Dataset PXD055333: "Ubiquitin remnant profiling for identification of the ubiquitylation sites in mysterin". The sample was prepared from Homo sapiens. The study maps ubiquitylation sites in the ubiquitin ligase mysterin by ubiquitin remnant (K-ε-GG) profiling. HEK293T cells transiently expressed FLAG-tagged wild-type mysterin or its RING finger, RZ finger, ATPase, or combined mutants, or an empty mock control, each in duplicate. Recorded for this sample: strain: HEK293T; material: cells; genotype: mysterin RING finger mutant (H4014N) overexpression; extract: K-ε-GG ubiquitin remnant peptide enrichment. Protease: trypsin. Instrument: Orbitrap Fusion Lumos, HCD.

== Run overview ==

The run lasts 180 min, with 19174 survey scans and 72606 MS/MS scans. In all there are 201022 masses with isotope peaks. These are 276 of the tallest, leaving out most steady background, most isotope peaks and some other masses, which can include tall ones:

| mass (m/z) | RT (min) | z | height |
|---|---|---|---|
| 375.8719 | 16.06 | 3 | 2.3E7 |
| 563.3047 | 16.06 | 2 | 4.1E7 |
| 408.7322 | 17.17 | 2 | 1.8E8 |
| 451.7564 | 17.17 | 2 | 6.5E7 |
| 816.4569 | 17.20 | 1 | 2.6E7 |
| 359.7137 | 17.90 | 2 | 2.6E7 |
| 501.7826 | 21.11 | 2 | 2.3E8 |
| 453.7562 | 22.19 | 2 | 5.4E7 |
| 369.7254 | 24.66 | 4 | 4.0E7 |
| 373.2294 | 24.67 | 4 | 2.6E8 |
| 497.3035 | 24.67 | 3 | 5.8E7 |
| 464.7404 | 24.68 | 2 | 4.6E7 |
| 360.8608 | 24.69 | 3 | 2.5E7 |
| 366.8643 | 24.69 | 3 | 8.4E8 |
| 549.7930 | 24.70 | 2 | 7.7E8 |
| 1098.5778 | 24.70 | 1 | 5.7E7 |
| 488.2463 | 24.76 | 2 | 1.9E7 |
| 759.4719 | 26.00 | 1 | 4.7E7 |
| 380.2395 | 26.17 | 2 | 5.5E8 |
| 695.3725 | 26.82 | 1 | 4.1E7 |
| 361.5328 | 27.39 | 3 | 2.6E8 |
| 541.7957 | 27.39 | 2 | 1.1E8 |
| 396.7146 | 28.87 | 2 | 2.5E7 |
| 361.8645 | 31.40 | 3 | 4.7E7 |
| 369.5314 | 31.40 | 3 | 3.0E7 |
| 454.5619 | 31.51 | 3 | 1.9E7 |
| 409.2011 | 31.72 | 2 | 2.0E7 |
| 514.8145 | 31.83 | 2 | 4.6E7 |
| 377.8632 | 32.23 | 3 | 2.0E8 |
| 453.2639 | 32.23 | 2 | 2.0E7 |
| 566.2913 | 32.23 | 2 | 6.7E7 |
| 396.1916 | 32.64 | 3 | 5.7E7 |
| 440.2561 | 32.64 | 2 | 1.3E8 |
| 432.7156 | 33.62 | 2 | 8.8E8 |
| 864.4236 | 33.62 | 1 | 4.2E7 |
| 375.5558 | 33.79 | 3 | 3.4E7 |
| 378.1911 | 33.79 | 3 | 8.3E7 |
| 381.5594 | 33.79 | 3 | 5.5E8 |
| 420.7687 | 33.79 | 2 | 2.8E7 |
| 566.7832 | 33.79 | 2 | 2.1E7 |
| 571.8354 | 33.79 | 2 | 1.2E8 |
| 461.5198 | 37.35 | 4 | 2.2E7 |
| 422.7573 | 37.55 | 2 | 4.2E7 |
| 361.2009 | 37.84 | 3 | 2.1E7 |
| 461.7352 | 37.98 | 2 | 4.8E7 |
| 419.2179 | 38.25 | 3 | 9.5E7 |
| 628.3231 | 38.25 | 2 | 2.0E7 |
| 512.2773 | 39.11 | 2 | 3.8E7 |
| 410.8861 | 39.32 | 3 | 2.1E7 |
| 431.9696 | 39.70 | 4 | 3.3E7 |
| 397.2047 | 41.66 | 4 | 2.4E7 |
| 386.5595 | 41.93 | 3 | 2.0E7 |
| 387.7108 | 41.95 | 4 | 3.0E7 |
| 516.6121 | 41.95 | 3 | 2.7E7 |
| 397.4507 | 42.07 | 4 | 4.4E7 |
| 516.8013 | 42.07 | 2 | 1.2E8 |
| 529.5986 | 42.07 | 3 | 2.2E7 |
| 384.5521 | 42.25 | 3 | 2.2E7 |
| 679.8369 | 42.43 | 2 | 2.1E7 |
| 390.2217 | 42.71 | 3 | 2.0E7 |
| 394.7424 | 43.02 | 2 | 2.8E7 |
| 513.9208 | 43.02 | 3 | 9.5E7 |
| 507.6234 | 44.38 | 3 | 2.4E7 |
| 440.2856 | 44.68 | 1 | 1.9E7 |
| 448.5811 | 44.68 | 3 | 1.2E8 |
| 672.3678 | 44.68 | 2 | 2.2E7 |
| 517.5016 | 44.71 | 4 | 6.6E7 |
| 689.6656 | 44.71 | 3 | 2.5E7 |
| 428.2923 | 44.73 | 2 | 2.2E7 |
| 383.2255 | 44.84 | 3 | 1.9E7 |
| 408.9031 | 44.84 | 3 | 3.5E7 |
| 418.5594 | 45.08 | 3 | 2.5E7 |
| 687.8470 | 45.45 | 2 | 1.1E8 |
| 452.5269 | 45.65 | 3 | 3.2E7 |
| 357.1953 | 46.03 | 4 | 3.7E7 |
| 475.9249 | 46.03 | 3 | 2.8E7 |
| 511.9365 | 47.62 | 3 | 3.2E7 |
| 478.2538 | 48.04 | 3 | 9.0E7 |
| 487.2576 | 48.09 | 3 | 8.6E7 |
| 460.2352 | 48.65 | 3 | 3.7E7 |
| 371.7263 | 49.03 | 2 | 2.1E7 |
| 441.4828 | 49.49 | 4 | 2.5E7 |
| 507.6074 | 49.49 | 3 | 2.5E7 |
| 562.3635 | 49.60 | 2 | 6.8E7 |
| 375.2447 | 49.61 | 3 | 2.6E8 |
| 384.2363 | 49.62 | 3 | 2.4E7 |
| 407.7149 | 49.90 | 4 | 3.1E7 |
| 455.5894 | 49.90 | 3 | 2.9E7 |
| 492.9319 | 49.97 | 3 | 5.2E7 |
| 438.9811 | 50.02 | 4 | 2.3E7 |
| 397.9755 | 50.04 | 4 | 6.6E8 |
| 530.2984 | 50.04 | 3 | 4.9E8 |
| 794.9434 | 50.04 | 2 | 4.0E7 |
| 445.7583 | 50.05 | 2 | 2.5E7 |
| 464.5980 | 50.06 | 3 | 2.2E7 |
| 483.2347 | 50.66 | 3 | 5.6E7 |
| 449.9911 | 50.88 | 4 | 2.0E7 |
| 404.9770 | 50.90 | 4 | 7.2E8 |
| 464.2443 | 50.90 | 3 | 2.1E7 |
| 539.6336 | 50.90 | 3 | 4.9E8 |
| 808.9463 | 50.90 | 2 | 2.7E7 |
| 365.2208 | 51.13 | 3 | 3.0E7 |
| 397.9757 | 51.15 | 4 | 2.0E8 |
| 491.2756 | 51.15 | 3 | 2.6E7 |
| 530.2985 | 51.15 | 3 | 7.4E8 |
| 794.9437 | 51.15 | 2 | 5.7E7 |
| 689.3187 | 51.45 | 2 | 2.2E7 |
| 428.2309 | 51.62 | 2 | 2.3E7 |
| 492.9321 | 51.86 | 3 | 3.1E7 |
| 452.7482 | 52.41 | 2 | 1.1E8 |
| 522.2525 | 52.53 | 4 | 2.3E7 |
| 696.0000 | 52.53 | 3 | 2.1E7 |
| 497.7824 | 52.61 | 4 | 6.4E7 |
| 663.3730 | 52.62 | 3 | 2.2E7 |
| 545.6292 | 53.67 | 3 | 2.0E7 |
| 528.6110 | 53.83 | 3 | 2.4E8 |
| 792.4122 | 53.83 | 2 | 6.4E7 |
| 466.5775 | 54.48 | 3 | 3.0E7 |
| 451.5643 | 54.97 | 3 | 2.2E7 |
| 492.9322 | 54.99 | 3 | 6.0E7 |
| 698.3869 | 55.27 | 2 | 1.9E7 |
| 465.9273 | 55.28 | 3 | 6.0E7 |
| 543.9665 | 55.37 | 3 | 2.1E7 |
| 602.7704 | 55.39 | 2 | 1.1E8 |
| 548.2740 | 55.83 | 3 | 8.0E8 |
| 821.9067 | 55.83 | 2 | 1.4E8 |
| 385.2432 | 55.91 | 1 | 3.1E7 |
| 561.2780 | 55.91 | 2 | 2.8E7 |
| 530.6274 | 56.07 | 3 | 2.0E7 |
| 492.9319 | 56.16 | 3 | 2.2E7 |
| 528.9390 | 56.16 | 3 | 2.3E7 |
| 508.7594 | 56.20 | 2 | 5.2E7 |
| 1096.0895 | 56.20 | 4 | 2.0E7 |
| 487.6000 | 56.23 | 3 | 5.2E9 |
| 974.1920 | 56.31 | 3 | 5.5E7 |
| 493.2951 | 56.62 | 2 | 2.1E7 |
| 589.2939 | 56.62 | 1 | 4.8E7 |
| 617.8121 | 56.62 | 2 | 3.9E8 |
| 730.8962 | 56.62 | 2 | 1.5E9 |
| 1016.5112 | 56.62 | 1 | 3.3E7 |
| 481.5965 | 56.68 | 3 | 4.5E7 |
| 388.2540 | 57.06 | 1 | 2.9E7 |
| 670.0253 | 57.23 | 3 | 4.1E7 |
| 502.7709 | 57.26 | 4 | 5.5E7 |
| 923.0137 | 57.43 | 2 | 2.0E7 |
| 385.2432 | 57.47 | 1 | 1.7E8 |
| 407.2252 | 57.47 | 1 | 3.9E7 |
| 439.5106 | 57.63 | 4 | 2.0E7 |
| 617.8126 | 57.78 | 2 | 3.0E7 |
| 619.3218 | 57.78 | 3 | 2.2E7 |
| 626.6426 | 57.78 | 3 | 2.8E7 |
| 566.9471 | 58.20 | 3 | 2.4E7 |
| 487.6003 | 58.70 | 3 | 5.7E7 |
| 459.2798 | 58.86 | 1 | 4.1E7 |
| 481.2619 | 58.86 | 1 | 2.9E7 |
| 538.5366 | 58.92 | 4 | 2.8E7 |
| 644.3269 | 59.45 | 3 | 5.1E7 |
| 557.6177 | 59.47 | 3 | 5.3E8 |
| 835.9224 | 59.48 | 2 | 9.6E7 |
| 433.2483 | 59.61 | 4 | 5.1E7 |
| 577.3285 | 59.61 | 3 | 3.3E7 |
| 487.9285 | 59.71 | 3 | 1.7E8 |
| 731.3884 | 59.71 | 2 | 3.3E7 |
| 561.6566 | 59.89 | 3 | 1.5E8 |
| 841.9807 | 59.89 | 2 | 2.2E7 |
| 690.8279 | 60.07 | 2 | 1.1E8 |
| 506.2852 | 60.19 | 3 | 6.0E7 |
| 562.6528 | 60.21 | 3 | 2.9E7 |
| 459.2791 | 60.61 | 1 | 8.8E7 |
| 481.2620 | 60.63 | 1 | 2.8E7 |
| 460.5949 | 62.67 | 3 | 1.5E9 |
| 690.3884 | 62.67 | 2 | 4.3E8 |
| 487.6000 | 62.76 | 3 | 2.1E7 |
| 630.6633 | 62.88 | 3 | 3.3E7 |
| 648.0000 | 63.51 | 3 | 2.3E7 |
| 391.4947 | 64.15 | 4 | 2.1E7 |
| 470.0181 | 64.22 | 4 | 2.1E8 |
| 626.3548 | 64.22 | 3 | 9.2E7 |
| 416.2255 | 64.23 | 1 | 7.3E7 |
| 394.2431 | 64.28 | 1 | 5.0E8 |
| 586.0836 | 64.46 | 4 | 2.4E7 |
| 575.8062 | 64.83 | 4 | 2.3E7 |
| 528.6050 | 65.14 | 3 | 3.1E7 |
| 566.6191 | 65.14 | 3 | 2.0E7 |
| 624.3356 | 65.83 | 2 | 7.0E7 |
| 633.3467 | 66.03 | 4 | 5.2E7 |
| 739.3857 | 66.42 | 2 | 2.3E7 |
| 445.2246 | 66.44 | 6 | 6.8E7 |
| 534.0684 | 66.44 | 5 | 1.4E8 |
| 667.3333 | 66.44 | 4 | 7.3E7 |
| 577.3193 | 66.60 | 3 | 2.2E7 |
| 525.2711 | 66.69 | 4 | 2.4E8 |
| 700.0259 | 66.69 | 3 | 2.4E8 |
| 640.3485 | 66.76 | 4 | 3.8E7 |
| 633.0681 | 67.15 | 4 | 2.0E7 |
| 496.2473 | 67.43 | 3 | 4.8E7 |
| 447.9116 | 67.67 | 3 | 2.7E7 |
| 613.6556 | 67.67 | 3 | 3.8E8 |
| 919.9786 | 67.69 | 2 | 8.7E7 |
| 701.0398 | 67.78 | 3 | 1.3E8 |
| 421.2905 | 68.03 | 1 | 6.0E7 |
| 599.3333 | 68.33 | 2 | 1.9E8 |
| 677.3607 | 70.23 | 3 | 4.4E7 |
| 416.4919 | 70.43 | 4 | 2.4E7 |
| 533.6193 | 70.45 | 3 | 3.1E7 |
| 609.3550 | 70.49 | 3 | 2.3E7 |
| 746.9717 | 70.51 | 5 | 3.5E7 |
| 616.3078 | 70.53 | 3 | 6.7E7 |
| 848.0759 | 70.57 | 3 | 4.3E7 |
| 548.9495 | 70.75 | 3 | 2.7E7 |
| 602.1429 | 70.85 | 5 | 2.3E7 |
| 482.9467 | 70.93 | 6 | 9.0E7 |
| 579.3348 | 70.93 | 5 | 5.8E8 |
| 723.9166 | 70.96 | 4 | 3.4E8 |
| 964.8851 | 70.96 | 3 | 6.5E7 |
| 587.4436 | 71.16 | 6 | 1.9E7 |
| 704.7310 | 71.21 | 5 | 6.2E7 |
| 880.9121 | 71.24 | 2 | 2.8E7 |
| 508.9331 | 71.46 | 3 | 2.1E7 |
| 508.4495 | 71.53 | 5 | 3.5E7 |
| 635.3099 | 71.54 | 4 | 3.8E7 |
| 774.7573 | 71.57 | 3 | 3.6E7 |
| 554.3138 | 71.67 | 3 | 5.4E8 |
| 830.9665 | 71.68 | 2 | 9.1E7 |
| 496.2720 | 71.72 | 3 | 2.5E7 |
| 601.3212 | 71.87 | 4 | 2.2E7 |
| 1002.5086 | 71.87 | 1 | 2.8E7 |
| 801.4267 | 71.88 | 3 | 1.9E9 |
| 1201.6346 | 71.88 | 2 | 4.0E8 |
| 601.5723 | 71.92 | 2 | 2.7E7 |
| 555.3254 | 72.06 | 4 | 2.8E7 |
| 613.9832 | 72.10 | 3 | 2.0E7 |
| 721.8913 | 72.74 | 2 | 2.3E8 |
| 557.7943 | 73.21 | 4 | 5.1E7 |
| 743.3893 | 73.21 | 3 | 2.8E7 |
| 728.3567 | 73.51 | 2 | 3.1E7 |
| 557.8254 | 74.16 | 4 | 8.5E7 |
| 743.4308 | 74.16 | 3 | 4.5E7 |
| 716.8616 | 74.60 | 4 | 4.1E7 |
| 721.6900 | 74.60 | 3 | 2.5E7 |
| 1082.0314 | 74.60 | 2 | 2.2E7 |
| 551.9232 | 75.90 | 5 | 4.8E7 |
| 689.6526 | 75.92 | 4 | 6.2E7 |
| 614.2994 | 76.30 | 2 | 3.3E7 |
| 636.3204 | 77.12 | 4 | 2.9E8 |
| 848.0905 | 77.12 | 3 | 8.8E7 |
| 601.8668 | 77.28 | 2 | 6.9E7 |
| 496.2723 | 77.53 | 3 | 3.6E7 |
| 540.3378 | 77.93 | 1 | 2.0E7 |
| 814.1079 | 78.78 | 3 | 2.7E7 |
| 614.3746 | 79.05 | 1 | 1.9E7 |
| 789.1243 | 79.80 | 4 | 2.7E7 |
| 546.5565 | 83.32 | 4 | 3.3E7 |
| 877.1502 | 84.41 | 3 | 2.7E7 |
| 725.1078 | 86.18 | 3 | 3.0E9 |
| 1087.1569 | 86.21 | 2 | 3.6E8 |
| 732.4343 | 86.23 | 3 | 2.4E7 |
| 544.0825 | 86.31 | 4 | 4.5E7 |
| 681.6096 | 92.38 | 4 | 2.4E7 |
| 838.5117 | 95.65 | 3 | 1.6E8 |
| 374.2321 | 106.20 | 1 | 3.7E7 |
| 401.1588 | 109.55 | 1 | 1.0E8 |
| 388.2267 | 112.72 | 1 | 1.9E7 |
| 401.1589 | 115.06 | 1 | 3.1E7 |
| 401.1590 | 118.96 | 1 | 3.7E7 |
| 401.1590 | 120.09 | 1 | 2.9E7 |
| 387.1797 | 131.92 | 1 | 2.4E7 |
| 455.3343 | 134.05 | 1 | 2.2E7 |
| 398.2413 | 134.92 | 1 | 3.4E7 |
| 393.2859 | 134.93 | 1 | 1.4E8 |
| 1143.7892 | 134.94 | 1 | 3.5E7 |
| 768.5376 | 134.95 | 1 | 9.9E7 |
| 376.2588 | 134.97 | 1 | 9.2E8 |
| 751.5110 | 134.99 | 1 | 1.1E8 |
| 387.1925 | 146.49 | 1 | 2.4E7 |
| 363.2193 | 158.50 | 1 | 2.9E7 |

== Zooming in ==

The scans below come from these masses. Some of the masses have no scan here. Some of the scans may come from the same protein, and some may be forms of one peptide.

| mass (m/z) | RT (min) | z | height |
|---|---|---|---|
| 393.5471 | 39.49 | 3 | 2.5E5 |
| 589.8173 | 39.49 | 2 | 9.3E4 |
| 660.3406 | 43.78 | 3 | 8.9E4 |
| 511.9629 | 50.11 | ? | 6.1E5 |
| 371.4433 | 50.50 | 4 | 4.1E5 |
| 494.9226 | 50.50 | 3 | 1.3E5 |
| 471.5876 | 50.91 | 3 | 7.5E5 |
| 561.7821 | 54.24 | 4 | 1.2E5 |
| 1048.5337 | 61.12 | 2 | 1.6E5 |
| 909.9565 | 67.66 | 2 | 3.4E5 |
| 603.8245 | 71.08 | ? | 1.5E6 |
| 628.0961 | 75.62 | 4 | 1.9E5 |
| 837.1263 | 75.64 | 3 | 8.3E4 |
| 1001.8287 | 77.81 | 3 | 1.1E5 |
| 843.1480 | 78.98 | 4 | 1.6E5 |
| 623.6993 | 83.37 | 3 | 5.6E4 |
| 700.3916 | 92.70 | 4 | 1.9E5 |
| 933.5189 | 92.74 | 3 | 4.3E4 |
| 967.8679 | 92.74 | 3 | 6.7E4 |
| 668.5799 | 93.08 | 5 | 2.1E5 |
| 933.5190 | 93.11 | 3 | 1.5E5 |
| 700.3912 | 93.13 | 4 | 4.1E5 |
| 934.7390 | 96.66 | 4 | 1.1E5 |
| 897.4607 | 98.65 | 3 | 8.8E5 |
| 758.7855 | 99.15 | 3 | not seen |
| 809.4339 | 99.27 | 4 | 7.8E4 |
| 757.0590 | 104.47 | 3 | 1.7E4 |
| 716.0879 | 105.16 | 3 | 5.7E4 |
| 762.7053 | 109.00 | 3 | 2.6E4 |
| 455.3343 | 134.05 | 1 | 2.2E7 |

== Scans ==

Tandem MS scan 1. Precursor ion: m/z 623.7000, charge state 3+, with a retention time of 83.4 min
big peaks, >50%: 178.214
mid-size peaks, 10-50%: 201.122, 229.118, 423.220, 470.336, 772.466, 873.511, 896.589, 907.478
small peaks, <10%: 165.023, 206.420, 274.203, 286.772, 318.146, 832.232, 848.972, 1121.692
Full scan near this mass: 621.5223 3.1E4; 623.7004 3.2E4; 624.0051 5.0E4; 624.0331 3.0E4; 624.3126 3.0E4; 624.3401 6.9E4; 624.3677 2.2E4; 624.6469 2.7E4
Best match: DPLPPLDPQAIK[GG]PILK
Confidence: moderate
Also possible: DPLPPLDPQAIKPILK[GG] (very weak)
Source protein: Stalled ribosome sensor GCN1 (GCN1, Q92616)
Peak identities for the first candidate: 423.220 = b4; 470.336 = y4; 772.466 = y13 2+; 896.589 = y7; 1121.692 = y9

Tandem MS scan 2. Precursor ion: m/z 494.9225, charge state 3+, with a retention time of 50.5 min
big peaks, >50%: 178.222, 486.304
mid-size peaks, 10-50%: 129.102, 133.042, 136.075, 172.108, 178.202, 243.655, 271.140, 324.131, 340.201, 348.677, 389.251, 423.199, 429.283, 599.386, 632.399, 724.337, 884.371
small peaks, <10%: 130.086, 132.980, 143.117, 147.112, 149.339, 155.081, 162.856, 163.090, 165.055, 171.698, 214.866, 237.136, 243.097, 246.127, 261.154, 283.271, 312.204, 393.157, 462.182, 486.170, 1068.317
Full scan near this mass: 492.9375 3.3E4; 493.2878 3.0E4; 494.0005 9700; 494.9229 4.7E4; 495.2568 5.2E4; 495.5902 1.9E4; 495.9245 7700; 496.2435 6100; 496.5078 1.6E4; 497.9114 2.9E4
Best match: GEHVPGFC[Carbamidomethyl]LPK[GG]K
Confidence: very strong
Also possible: -
Source protein: Stalled ribosome sensor GCN1 (GCN1, Q92616)
Peak identities: 129.102 = y1-H2O; 130.086 = y1-NH3; 133.042 = immonium C(cam); 147.112 = y1; 155.081 = int PG; 237.136 = int HV; 243.655 = y3 2+; 324.131 = b3; 389.251 = y2; 423.199 = b4; 462.182 = int PGFC[Carbamidomethyl]; 486.304 = y3; 599.386 = y4; 724.337 = b7; 884.371 = b8

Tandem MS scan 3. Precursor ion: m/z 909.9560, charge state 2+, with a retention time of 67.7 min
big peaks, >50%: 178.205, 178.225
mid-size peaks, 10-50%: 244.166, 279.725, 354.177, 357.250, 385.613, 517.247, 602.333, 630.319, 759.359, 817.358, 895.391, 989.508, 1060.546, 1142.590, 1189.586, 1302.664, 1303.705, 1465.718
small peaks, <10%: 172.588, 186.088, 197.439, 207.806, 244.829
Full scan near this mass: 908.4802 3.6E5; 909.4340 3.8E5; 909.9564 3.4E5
Best match: [Gln->pyro-Glu]-QK[GG]YLEANMTQSALPK
Confidence: very strong
Also possible: -
Source protein: Obg-like ATPase 1 (OLA1, Q9NTK5)
Peak identities: 186.088 = int AN; 244.166 = y2; 354.177 = b2; 357.250 = y3; 517.247 = b3; 602.333 = a4; 630.319 = b4; 759.359 = b5; 989.508 = y9; 1060.546 = y10; 1189.586 = y11; 1302.664 = y12; 1465.718 = y13

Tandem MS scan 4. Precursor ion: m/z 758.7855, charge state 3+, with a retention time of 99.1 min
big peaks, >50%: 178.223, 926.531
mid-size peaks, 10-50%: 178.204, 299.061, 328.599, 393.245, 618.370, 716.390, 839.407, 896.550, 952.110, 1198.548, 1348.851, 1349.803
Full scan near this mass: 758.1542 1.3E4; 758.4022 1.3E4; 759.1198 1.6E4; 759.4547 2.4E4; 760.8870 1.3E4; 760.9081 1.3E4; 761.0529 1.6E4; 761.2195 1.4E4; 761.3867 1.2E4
Best match: K[GG]LGEKILPEIIPILEEGLR
Confidence: weak
Also possible: KLGEK[GG]ILPEIIPILEEGLR (very weak)
Source protein: Stalled ribosome sensor GCN1 (GCN1, Q92616), if the peptide is right
Peak identities for the first candidate: 618.370 = b10 2+; 716.390 = y6; 896.550 = b7; 926.531 = y8

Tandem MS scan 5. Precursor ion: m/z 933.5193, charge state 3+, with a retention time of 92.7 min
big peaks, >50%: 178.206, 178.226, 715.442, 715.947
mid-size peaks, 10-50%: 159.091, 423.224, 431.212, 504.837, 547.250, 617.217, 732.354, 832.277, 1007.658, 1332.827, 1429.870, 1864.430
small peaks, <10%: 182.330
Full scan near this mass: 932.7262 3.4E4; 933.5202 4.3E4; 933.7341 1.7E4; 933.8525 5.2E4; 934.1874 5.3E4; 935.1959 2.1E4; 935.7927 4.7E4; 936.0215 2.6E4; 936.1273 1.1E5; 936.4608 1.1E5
Best match: MIWWANK[GG]DPLPPLDPQAIKPILK
Confidence: weak
Also possible: -
Source protein: Stalled ribosome sensor GCN1 (GCN1, Q92616), if the peptide is right
Peak identities: 159.091 = immonium W; 423.224 = int DPLP; 431.212 = b3; 715.442 = y13 2+; 715.947 = y13 2+ isotope; 1007.658 = y9; 1332.827 = y12; 1429.870 = y13

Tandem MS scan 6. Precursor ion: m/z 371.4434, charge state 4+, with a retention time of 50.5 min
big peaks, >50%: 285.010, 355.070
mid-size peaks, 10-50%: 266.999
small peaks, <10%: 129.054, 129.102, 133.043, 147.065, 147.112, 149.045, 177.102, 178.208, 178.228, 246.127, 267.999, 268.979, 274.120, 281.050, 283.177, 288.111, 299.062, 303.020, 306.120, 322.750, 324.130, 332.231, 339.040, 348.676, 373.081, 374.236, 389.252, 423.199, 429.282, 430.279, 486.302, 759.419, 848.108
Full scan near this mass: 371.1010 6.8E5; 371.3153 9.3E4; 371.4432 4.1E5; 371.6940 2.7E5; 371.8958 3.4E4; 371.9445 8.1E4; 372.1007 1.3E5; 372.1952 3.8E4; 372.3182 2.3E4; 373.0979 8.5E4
Same neutral mass as scan 2, in a different charge state and at about the same time. The peaks in common include scan 2's b3, b4, y1, y2 and y3.
Best match: GEHVPGFC[Carbamidomethyl]LPK[GG]K
Confidence: strong
Also possible: -
Source protein: Stalled ribosome sensor GCN1 (GCN1, Q92616)
Peak identities: 129.102 = y1-H2O; 133.043 = immonium C(cam); 147.112 = y1; 306.120 = b3-H2O; 324.130 = b3; 389.252 = y2; 423.199 = b4; 486.302 = y3; 759.419 = y5

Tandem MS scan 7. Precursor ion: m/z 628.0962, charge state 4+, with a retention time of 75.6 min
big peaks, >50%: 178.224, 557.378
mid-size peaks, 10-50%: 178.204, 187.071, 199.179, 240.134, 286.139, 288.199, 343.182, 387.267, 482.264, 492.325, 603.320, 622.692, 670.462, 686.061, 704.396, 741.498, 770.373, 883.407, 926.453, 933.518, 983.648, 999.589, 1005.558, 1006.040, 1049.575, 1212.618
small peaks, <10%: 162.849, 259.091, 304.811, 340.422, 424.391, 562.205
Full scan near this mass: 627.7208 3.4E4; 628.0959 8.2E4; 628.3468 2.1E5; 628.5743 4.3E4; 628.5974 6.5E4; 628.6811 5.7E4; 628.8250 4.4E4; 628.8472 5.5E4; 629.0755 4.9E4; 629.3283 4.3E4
Best match: EGVLTGSPEQKEEAAK[GG]ALGLVIR
Confidence: very strong
Also possible: -
Source protein: Stalled ribosome sensor GCN1 (GCN1, Q92616)
Peak identities: 187.071 = b2; 259.091 = int EE; 286.139 = b3; 288.199 = y2; 387.267 = y3; 482.264 = b5-H2O; 492.325 = y8 2+; 557.378 = y5; 622.692 = y16 3+; 670.462 = y6; 704.396 = y19 3+; 741.498 = y7; 933.518 = y16 2+; 983.648 = y8; 1005.558 = y18 2+

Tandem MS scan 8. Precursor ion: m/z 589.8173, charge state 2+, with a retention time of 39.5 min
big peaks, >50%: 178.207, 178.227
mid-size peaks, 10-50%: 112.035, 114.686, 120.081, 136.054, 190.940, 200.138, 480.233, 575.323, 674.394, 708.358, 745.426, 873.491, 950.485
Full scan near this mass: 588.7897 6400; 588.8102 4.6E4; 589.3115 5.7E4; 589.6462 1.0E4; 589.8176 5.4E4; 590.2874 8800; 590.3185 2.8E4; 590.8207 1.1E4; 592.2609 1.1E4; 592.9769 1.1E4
Best match: TGFQAVTGK[GG]R
Confidence: strong
Also possible: -
Source protein: Eukaryotic translation initiation factor 2 subunit 2 (EIF2S2, P20042)
Peak identities: 120.081 = immonium F; 575.323 = y4; 674.394 = y5; 745.426 = y6; 873.491 = y7

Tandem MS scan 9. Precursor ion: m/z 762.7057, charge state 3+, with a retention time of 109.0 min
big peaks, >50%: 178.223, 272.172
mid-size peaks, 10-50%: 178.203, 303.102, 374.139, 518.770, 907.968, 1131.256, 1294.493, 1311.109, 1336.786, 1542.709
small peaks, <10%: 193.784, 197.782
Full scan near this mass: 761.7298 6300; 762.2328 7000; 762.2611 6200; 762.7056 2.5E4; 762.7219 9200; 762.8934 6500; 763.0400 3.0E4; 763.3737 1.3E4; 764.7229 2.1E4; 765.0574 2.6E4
Best match: [Acetyl]-MEAVVNLYQEVMK[GG]HADPR
Confidence: weak
Also possible: -
Source protein: Very long chain fatty acid elongase 1 (ELOVL1, Q9BW60), if the peptide is right
Peak identities: 272.172 = y2; 303.102 = b2; 374.139 = b3

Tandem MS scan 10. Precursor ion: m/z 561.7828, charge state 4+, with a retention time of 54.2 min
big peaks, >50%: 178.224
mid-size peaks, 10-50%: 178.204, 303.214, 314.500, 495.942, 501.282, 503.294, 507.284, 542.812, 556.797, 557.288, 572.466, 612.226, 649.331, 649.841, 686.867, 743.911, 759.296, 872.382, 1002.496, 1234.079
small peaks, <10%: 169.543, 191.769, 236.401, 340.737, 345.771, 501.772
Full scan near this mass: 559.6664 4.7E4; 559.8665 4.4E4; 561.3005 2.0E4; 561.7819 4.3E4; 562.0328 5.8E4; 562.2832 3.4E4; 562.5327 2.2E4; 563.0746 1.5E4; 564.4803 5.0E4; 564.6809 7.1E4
Best match: HTDEEFLK[GG]QASSQKPAWK
Confidence: strong
Also possible: HTDEEFLKQASSQK[GG]PAWK (very weak)
Source protein: Integrin-linked kinase-associated serine/threonine phosphatase 2C (ILKAP, Q9H0C8)
Peak identities for the first candidate: 495.942 = y12 3+; 501.282 = y4; 501.772 = y9 2+; 503.294 = int FLK[GG]; 556.797 = y10-H2O 2+; 612.226 = b5; 686.867 = y11 2+; 759.296 = b6; 872.382 = b7

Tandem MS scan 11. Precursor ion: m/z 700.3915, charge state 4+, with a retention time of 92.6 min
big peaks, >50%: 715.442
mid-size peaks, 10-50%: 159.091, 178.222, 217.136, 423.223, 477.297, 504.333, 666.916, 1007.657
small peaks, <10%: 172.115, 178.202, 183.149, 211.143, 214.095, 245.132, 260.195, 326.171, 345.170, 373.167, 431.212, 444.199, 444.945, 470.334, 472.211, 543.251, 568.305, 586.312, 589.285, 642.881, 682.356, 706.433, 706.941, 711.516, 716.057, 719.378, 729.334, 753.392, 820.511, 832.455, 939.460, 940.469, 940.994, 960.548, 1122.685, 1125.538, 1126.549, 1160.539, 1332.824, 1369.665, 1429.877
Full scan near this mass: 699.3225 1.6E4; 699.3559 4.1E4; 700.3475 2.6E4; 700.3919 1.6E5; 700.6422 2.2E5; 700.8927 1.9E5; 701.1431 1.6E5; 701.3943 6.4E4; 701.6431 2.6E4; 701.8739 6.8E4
Best match: MIWWANK[GG]DPLPPLDPQAIKPILK
Confidence: strong
Also possible: -
Source protein: Stalled ribosome sensor GCN1 (GCN1, Q92616)
Peak identities: 159.091 = immonium W; 183.149 = int PL-CO; 211.143 = int PL; 217.136 = a2; 245.132 = b2; 260.195 = y2; 326.171 = int DPL; 345.170 = int WW-CO; 373.167 = int WW; 423.223 = int DPLP; 431.212 = b3; 444.199 = int WWA; 444.945 = y12 3+; 470.334 = y4; 472.211 = int NK[GG]D; 477.297 = y13 3+; 504.333 = y9 2+; 543.251 = int ANK[GG]D; 568.305 = int K[GG]DPL; 666.916 = y12 2+; 706.433 = y13-H2O 2+; 706.941 = y13-H2O 2+ isotope; 711.516 = y6; 715.442 = y13 2+; 820.511 = y15 2+; 1007.657 = y9; 1122.685 = y10; 1332.824 = y12; 1369.665 = b10; 1429.877 = y13

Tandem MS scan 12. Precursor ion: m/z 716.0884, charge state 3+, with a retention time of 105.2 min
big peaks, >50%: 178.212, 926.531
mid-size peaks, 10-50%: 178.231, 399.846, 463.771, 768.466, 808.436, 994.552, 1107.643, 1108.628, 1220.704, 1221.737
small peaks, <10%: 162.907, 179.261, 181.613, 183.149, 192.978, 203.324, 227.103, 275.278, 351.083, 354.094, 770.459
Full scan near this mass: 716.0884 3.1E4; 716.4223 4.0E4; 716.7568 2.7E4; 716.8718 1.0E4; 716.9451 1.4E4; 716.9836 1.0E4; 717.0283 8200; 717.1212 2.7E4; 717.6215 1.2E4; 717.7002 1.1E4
Best match: LGEK[GG]ILPEIIPILEEGLR
Confidence: weak
Also possible: -
Source protein: Stalled ribosome sensor GCN1 (GCN1, Q92616), if the peptide is right
Peak identities: 227.103 = int PE; 463.771 = y8 2+; 768.466 = b6; 926.531 = y8; 994.552 = b8; 1107.643 = b9; 1220.704 = b10

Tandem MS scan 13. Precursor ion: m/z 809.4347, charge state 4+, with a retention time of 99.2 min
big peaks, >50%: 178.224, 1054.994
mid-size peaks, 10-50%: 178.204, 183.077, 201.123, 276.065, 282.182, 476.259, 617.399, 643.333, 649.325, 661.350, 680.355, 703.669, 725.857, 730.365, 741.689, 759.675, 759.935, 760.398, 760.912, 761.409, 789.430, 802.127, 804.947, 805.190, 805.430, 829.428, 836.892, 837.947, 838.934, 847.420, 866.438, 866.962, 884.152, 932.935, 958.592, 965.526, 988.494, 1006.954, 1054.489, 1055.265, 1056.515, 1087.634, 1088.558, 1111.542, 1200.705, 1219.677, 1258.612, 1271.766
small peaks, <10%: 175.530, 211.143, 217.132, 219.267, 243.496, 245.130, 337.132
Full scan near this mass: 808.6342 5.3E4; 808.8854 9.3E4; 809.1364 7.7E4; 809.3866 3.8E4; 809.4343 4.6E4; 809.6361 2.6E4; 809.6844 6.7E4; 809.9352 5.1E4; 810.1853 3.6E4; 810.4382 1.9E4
Best match: EAAAK[GG]TFEQLHSTIGHQALEDILPFLLK
Confidence: weak
Also possible: -
Source protein: Stalled ribosome sensor GCN1 (GCN1, Q92616), if the peptide is right
Peak identities: 183.077 = b2-H2O; 617.399 = y5; 759.935 = y13-H2O 2+; 804.947 = prec-H2O 4+; 805.190 = prec-NH3 4+; 884.152 = y23 3+; 958.592 = y8; 1087.634 = y9; 1200.705 = y10; 1271.766 = y11

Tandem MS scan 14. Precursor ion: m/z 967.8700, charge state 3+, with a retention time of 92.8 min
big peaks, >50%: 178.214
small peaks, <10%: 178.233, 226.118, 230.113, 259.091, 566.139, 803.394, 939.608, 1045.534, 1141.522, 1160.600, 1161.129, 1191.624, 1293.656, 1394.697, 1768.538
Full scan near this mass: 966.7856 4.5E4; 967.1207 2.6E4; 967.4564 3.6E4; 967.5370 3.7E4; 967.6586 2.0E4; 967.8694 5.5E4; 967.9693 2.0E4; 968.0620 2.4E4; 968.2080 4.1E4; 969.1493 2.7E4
Best match: VGIALKPFLPQLQTTFTK[GG]ALQDSNR via the M+1 peak
Confidence: weak
Also possible: -
Source protein: Stalled ribosome sensor GCN1 (GCN1, Q92616), if the peptide is right
Peak identities: 803.394 = y7; 939.608 = b9; 1045.534 = y8; 1293.656 = y10; 1394.697 = y11

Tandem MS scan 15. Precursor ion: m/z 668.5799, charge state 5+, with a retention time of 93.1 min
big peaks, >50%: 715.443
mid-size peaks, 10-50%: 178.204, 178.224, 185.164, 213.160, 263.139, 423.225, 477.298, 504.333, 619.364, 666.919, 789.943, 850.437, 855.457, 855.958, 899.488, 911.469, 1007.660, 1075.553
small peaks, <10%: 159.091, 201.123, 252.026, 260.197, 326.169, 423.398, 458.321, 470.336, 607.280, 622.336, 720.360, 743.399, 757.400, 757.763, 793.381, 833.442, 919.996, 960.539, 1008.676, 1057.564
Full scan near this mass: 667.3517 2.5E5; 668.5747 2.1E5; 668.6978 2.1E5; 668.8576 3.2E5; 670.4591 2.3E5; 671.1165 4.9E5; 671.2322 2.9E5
Relative to scan 11, this peptide measures about 540.33 Da heavier. The peaks in common include scan 11's y2, y4, y9, y9 2+, y12 2+, y13 2+ and y13 3+.
Best match: LVAEK[GG]MIWWANKDPLPPLDPQAIKPILK
Confidence: moderate
Also possible: LVAEKMIWWANK[GG]DPLPPLDPQAIKPILK (very weak)
Source protein: Stalled ribosome sensor GCN1 (GCN1, Q92616)
Peak identities for the first candidate: 159.091 = immonium W; 185.164 = a2; 213.160 = b2; 260.197 = y2; 326.169 = int DPL; 423.225 = int DPLP; 470.336 = y4; 477.298 = y13 3+; 504.333 = y9 2+; 666.919 = y12 2+; 715.443 = y13 2+; 720.360 = b11-NH3 2+; 850.437 = b13 2+; 1007.660 = y9

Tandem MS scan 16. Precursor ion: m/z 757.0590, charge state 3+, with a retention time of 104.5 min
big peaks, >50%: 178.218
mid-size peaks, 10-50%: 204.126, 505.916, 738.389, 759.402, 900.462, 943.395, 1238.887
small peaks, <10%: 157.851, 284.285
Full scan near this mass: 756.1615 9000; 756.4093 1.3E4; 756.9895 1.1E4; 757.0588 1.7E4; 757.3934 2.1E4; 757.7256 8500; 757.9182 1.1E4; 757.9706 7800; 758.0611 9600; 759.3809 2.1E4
Best match: K[GG]NIVSLLLSMLGHDEDNTR
Confidence: weak
Also possible: -
Source protein: Stalled ribosome sensor GCN1 (GCN1, Q92616), if the peptide is right
Peak identities: 900.462 = y16 2+; 943.395 = y8

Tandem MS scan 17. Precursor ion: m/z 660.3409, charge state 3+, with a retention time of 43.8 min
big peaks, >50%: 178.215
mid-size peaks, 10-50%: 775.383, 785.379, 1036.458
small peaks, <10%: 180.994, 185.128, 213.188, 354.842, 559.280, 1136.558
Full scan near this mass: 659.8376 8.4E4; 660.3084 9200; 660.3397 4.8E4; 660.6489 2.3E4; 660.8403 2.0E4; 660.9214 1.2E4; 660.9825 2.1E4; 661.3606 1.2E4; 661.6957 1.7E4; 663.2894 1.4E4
Best match: none found

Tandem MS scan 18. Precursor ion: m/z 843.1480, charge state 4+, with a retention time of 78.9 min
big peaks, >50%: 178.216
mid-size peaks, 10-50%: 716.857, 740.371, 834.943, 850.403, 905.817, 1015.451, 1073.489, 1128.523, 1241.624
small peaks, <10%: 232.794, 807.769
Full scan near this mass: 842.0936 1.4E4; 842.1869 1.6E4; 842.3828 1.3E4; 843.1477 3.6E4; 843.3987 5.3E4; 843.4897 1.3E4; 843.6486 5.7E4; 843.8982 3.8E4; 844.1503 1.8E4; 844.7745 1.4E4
Best match: EK[GG]LGTPDEQLEMANC[Carbamidomethyl]QAVILSVEDDTGHR
Confidence: weak
Also possible: -
Source protein: Stalled ribosome sensor GCN1 (GCN1, Q92616), if the peptide is right
Peak identities: 850.403 = y15 2+; 1015.451 = y9; 1128.523 = y10; 1241.624 = y11

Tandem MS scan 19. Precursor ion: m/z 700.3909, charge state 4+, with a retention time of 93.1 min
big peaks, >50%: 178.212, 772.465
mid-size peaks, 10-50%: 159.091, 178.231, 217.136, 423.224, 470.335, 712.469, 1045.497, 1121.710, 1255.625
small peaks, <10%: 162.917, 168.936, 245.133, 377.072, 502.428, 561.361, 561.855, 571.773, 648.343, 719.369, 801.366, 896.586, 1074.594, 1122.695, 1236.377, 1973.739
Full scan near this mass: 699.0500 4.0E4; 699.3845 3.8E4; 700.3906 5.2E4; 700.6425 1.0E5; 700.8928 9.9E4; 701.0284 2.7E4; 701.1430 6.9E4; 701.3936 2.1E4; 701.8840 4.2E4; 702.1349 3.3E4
Best match: MIWWANKDPLPPLDPQAIK[GG]PILK
Confidence: strong
Also possible: -
Source protein: Stalled ribosome sensor GCN1 (GCN1, Q92616)
Peak identities: 159.091 = immonium W; 217.136 = a2; 245.133 = b2; 423.224 = int DPLP; 470.335 = y4; 561.361 = y9 2+; 571.773 = b9 2+; 712.469 = y5; 772.465 = y13 2+; 896.586 = y7; 1045.497 = b8; 1121.710 = y9; 1255.625 = b10

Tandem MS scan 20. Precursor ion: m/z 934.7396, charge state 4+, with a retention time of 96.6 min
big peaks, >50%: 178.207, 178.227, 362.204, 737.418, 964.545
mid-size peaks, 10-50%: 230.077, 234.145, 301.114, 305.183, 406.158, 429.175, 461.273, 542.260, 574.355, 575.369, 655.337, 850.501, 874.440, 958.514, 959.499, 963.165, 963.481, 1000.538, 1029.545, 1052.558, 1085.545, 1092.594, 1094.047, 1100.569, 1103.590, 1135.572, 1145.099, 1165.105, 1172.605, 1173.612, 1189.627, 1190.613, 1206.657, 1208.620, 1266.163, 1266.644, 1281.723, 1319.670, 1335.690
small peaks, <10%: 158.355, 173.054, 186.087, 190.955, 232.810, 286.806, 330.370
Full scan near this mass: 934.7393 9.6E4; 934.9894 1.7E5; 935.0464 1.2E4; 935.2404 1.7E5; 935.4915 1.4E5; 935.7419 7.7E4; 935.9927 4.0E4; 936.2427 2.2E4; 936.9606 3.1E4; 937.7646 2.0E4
Best match: DGGAQLLFRPLLNK[GG]YEQETLENQNLYLVGASK
Confidence: very strong
Also possible: -
Source protein: Anoctamin-10 (ANO10, Q9NW15)
Peak identities: 173.054 = b2; 186.087 = int GGA; 230.077 = b3; 234.145 = y2; 301.114 = b4; 305.183 = y3; 362.204 = y4; 429.175 = b5; 461.273 = y5; 542.260 = b6; 574.355 = y6; 655.337 = b7; 737.418 = y7; 850.501 = y8; 958.514 = b9; 959.499 = y17-H2O 2+; 964.545 = y9; 1029.545 = b17 2+; 1085.545 = b18-NH3 2+; 1092.594 = y10; 1094.047 = b18 2+; 1135.572 = b19-H2O 2+; 1189.627 = y11-NH3; 1206.657 = y11; 1281.723 = b12; 1335.690 = y12

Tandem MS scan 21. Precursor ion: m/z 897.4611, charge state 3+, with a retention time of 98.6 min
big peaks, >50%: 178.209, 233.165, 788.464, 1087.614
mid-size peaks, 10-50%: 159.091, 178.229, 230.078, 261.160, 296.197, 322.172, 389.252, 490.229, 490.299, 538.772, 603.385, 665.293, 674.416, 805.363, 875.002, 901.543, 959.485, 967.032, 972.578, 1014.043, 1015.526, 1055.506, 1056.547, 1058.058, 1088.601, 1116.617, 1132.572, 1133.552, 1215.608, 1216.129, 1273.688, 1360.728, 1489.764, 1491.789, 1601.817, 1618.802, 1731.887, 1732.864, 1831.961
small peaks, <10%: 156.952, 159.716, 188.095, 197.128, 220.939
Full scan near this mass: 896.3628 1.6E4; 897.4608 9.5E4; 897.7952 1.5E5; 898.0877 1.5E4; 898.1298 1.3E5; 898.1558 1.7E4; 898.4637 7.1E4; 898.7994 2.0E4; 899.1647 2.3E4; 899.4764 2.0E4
Best match: LFNDSSPVVLEESWDALNAITK[GG]K
Confidence: very strong
Also possible: -
Source protein: Stalled ribosome sensor GCN1 (GCN1, Q92616)
Peak identities: 159.091 = immonium W; 197.128 = int PV; 230.078 = int ND; 233.165 = a2; 261.160 = b2; 296.197 = int PVV; 389.252 = y2; 490.229 = b4; 490.299 = y3; 603.385 = y4; 674.416 = y5; 788.464 = y6; 901.543 = y7; 959.485 = b9; 972.578 = y8; 1014.043 = y17 2+; 1087.614 = y9; 1215.608 = y21 2+; 1273.688 = y10; 1360.728 = y11; 1489.764 = y12; 1618.802 = y13; 1731.887 = y14

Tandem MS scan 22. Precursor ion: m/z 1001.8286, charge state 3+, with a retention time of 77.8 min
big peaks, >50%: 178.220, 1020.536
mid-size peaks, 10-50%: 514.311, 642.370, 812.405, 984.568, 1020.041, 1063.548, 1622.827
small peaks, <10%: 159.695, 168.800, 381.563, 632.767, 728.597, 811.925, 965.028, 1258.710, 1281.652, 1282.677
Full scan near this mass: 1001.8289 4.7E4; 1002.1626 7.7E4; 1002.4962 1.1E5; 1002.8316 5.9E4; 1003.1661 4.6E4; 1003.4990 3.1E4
Best match: NASGQSWFSPPASPFGQSSVQTIQPK[GG]R
Confidence: weak
Also possible: -
Source protein: Neurensin-2 (NRSN2, Q9GZP1), if the peptide is right
Peak identities: 514.311 = y3; 642.370 = y4; 984.568 = y7; 1020.041 = y18 2+; 1063.548 = y19 2+

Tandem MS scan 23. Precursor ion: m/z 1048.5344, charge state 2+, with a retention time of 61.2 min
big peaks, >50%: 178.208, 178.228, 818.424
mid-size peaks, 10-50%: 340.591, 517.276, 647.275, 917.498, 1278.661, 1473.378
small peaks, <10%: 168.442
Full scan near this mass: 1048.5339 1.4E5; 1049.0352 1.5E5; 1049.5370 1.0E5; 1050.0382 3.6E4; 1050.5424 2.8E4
Best match: LIGNESK[GG]GEHVPGFC[Carbamidomethyl]LPK
Confidence: weak
Also possible: -
Source protein: Stalled ribosome sensor GCN1 (GCN1, Q92616), if the peptide is right
Peak identities: 517.276 = y4; 818.424 = y7; 917.498 = y8; 1278.661 = b11

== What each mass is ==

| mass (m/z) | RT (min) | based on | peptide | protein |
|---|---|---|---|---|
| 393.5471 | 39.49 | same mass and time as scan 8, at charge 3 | TGFQAVTGK[GG]R | EIF2S2 |
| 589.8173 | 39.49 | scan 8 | TGFQAVTGK[GG]R | EIF2S2 |
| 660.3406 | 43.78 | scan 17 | unlabelled | - |
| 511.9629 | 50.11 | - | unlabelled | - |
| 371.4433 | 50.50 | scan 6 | GEHVPGFC[Carbamidomethyl]LPK[GG]K | GCN1 |
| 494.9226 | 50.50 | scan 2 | GEHVPGFC[Carbamidomethyl]LPK[GG]K | GCN1 |
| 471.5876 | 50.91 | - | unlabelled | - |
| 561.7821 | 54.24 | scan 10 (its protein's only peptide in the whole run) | HTDEEFLK[GG]QASSQKPAWK (site uncertain) | ILKAP (rests on one peptide) |
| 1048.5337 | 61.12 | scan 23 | LIGNESK[GG]GEHVPGFC[Carbamidomethyl]LPK (uncertain) | GCN1, if the peptide is right |
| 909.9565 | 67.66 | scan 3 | [Gln->pyro-Glu]-QK[GG]YLEANMTQSALPK | OLA1 |
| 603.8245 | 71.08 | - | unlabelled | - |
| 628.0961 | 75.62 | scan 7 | EGVLTGSPEQKEEAAK[GG]ALGLVIR | GCN1 |
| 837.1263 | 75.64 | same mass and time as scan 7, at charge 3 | EGVLTGSPEQKEEAAK[GG]ALGLVIR | GCN1 |
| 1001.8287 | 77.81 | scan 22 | NASGQSWFSPPASPFGQSSVQTIQPK[GG]R (uncertain) | NRSN2, if the peptide is right |
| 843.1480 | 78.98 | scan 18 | EK[GG]LGTPDEQLEMANC[Carbamidomethyl]QAVILSVEDDTGHR (uncertain) | GCN1, if the peptide is right |
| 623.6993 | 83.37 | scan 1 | DPLPPLDPQAIK[GG]PILK (site uncertain) | GCN1 |
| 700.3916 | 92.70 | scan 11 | MIWWANK[GG]DPLPPLDPQAIKPILK | GCN1 |
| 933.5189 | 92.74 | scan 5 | MIWWANK[GG]DPLPPLDPQAIKPILK (uncertain) | GCN1, if the peptide is right |
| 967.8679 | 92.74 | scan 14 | VGIALKPFLPQLQTTFTK[GG]ALQDSNR via the M+1 peak (uncertain) | GCN1, if the peptide is right |
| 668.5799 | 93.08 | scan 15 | LVAEK[GG]MIWWANKDPLPPLDPQAIKPILK (site uncertain) | GCN1 |
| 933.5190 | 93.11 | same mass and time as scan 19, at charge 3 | MIWWANKDPLPPLDPQAIK[GG]PILK | GCN1 |
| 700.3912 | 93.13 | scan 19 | MIWWANKDPLPPLDPQAIK[GG]PILK | GCN1 |
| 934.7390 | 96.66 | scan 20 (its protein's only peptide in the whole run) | DGGAQLLFRPLLNK[GG]YEQETLENQNLYLVGASK | ANO10 (rests on one peptide) |
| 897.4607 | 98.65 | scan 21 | LFNDSSPVVLEESWDALNAITK[GG]K | GCN1 |
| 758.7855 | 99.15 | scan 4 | K[GG]LGEKILPEIIPILEEGLR (only a guess) | GCN1, if the peptide is right |
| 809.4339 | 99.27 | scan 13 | EAAAK[GG]TFEQLHSTIGHQALEDILPFLLK (uncertain) | GCN1, if the peptide is right |
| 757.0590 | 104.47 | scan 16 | K[GG]NIVSLLLSMLGHDEDNTR (uncertain) | GCN1, if the peptide is right |
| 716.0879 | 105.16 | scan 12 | LGEK[GG]ILPEIIPILEEGLR (uncertain) | GCN1, if the peptide is right |
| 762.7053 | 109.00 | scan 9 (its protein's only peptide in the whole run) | [Acetyl]-MEAVVNLYQEVMK[GG]HADPR (uncertain) | ELOVL1, if the peptide is right (rests on one peptide) |
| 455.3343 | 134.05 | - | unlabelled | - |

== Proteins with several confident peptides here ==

- Scans 1, 2, 6, 7, 11, 15, 19 and 21: 6 peptides of Stalled ribosome sensor GCN1 (GCN1, Q92616). These scans cover residues 2200-2222, 2248-2259, 2270-2292 and 2568-2595 of its 2671 residues. Scans 4, 5, 12, 13, 14, 16, 18 and 23 may belong here too.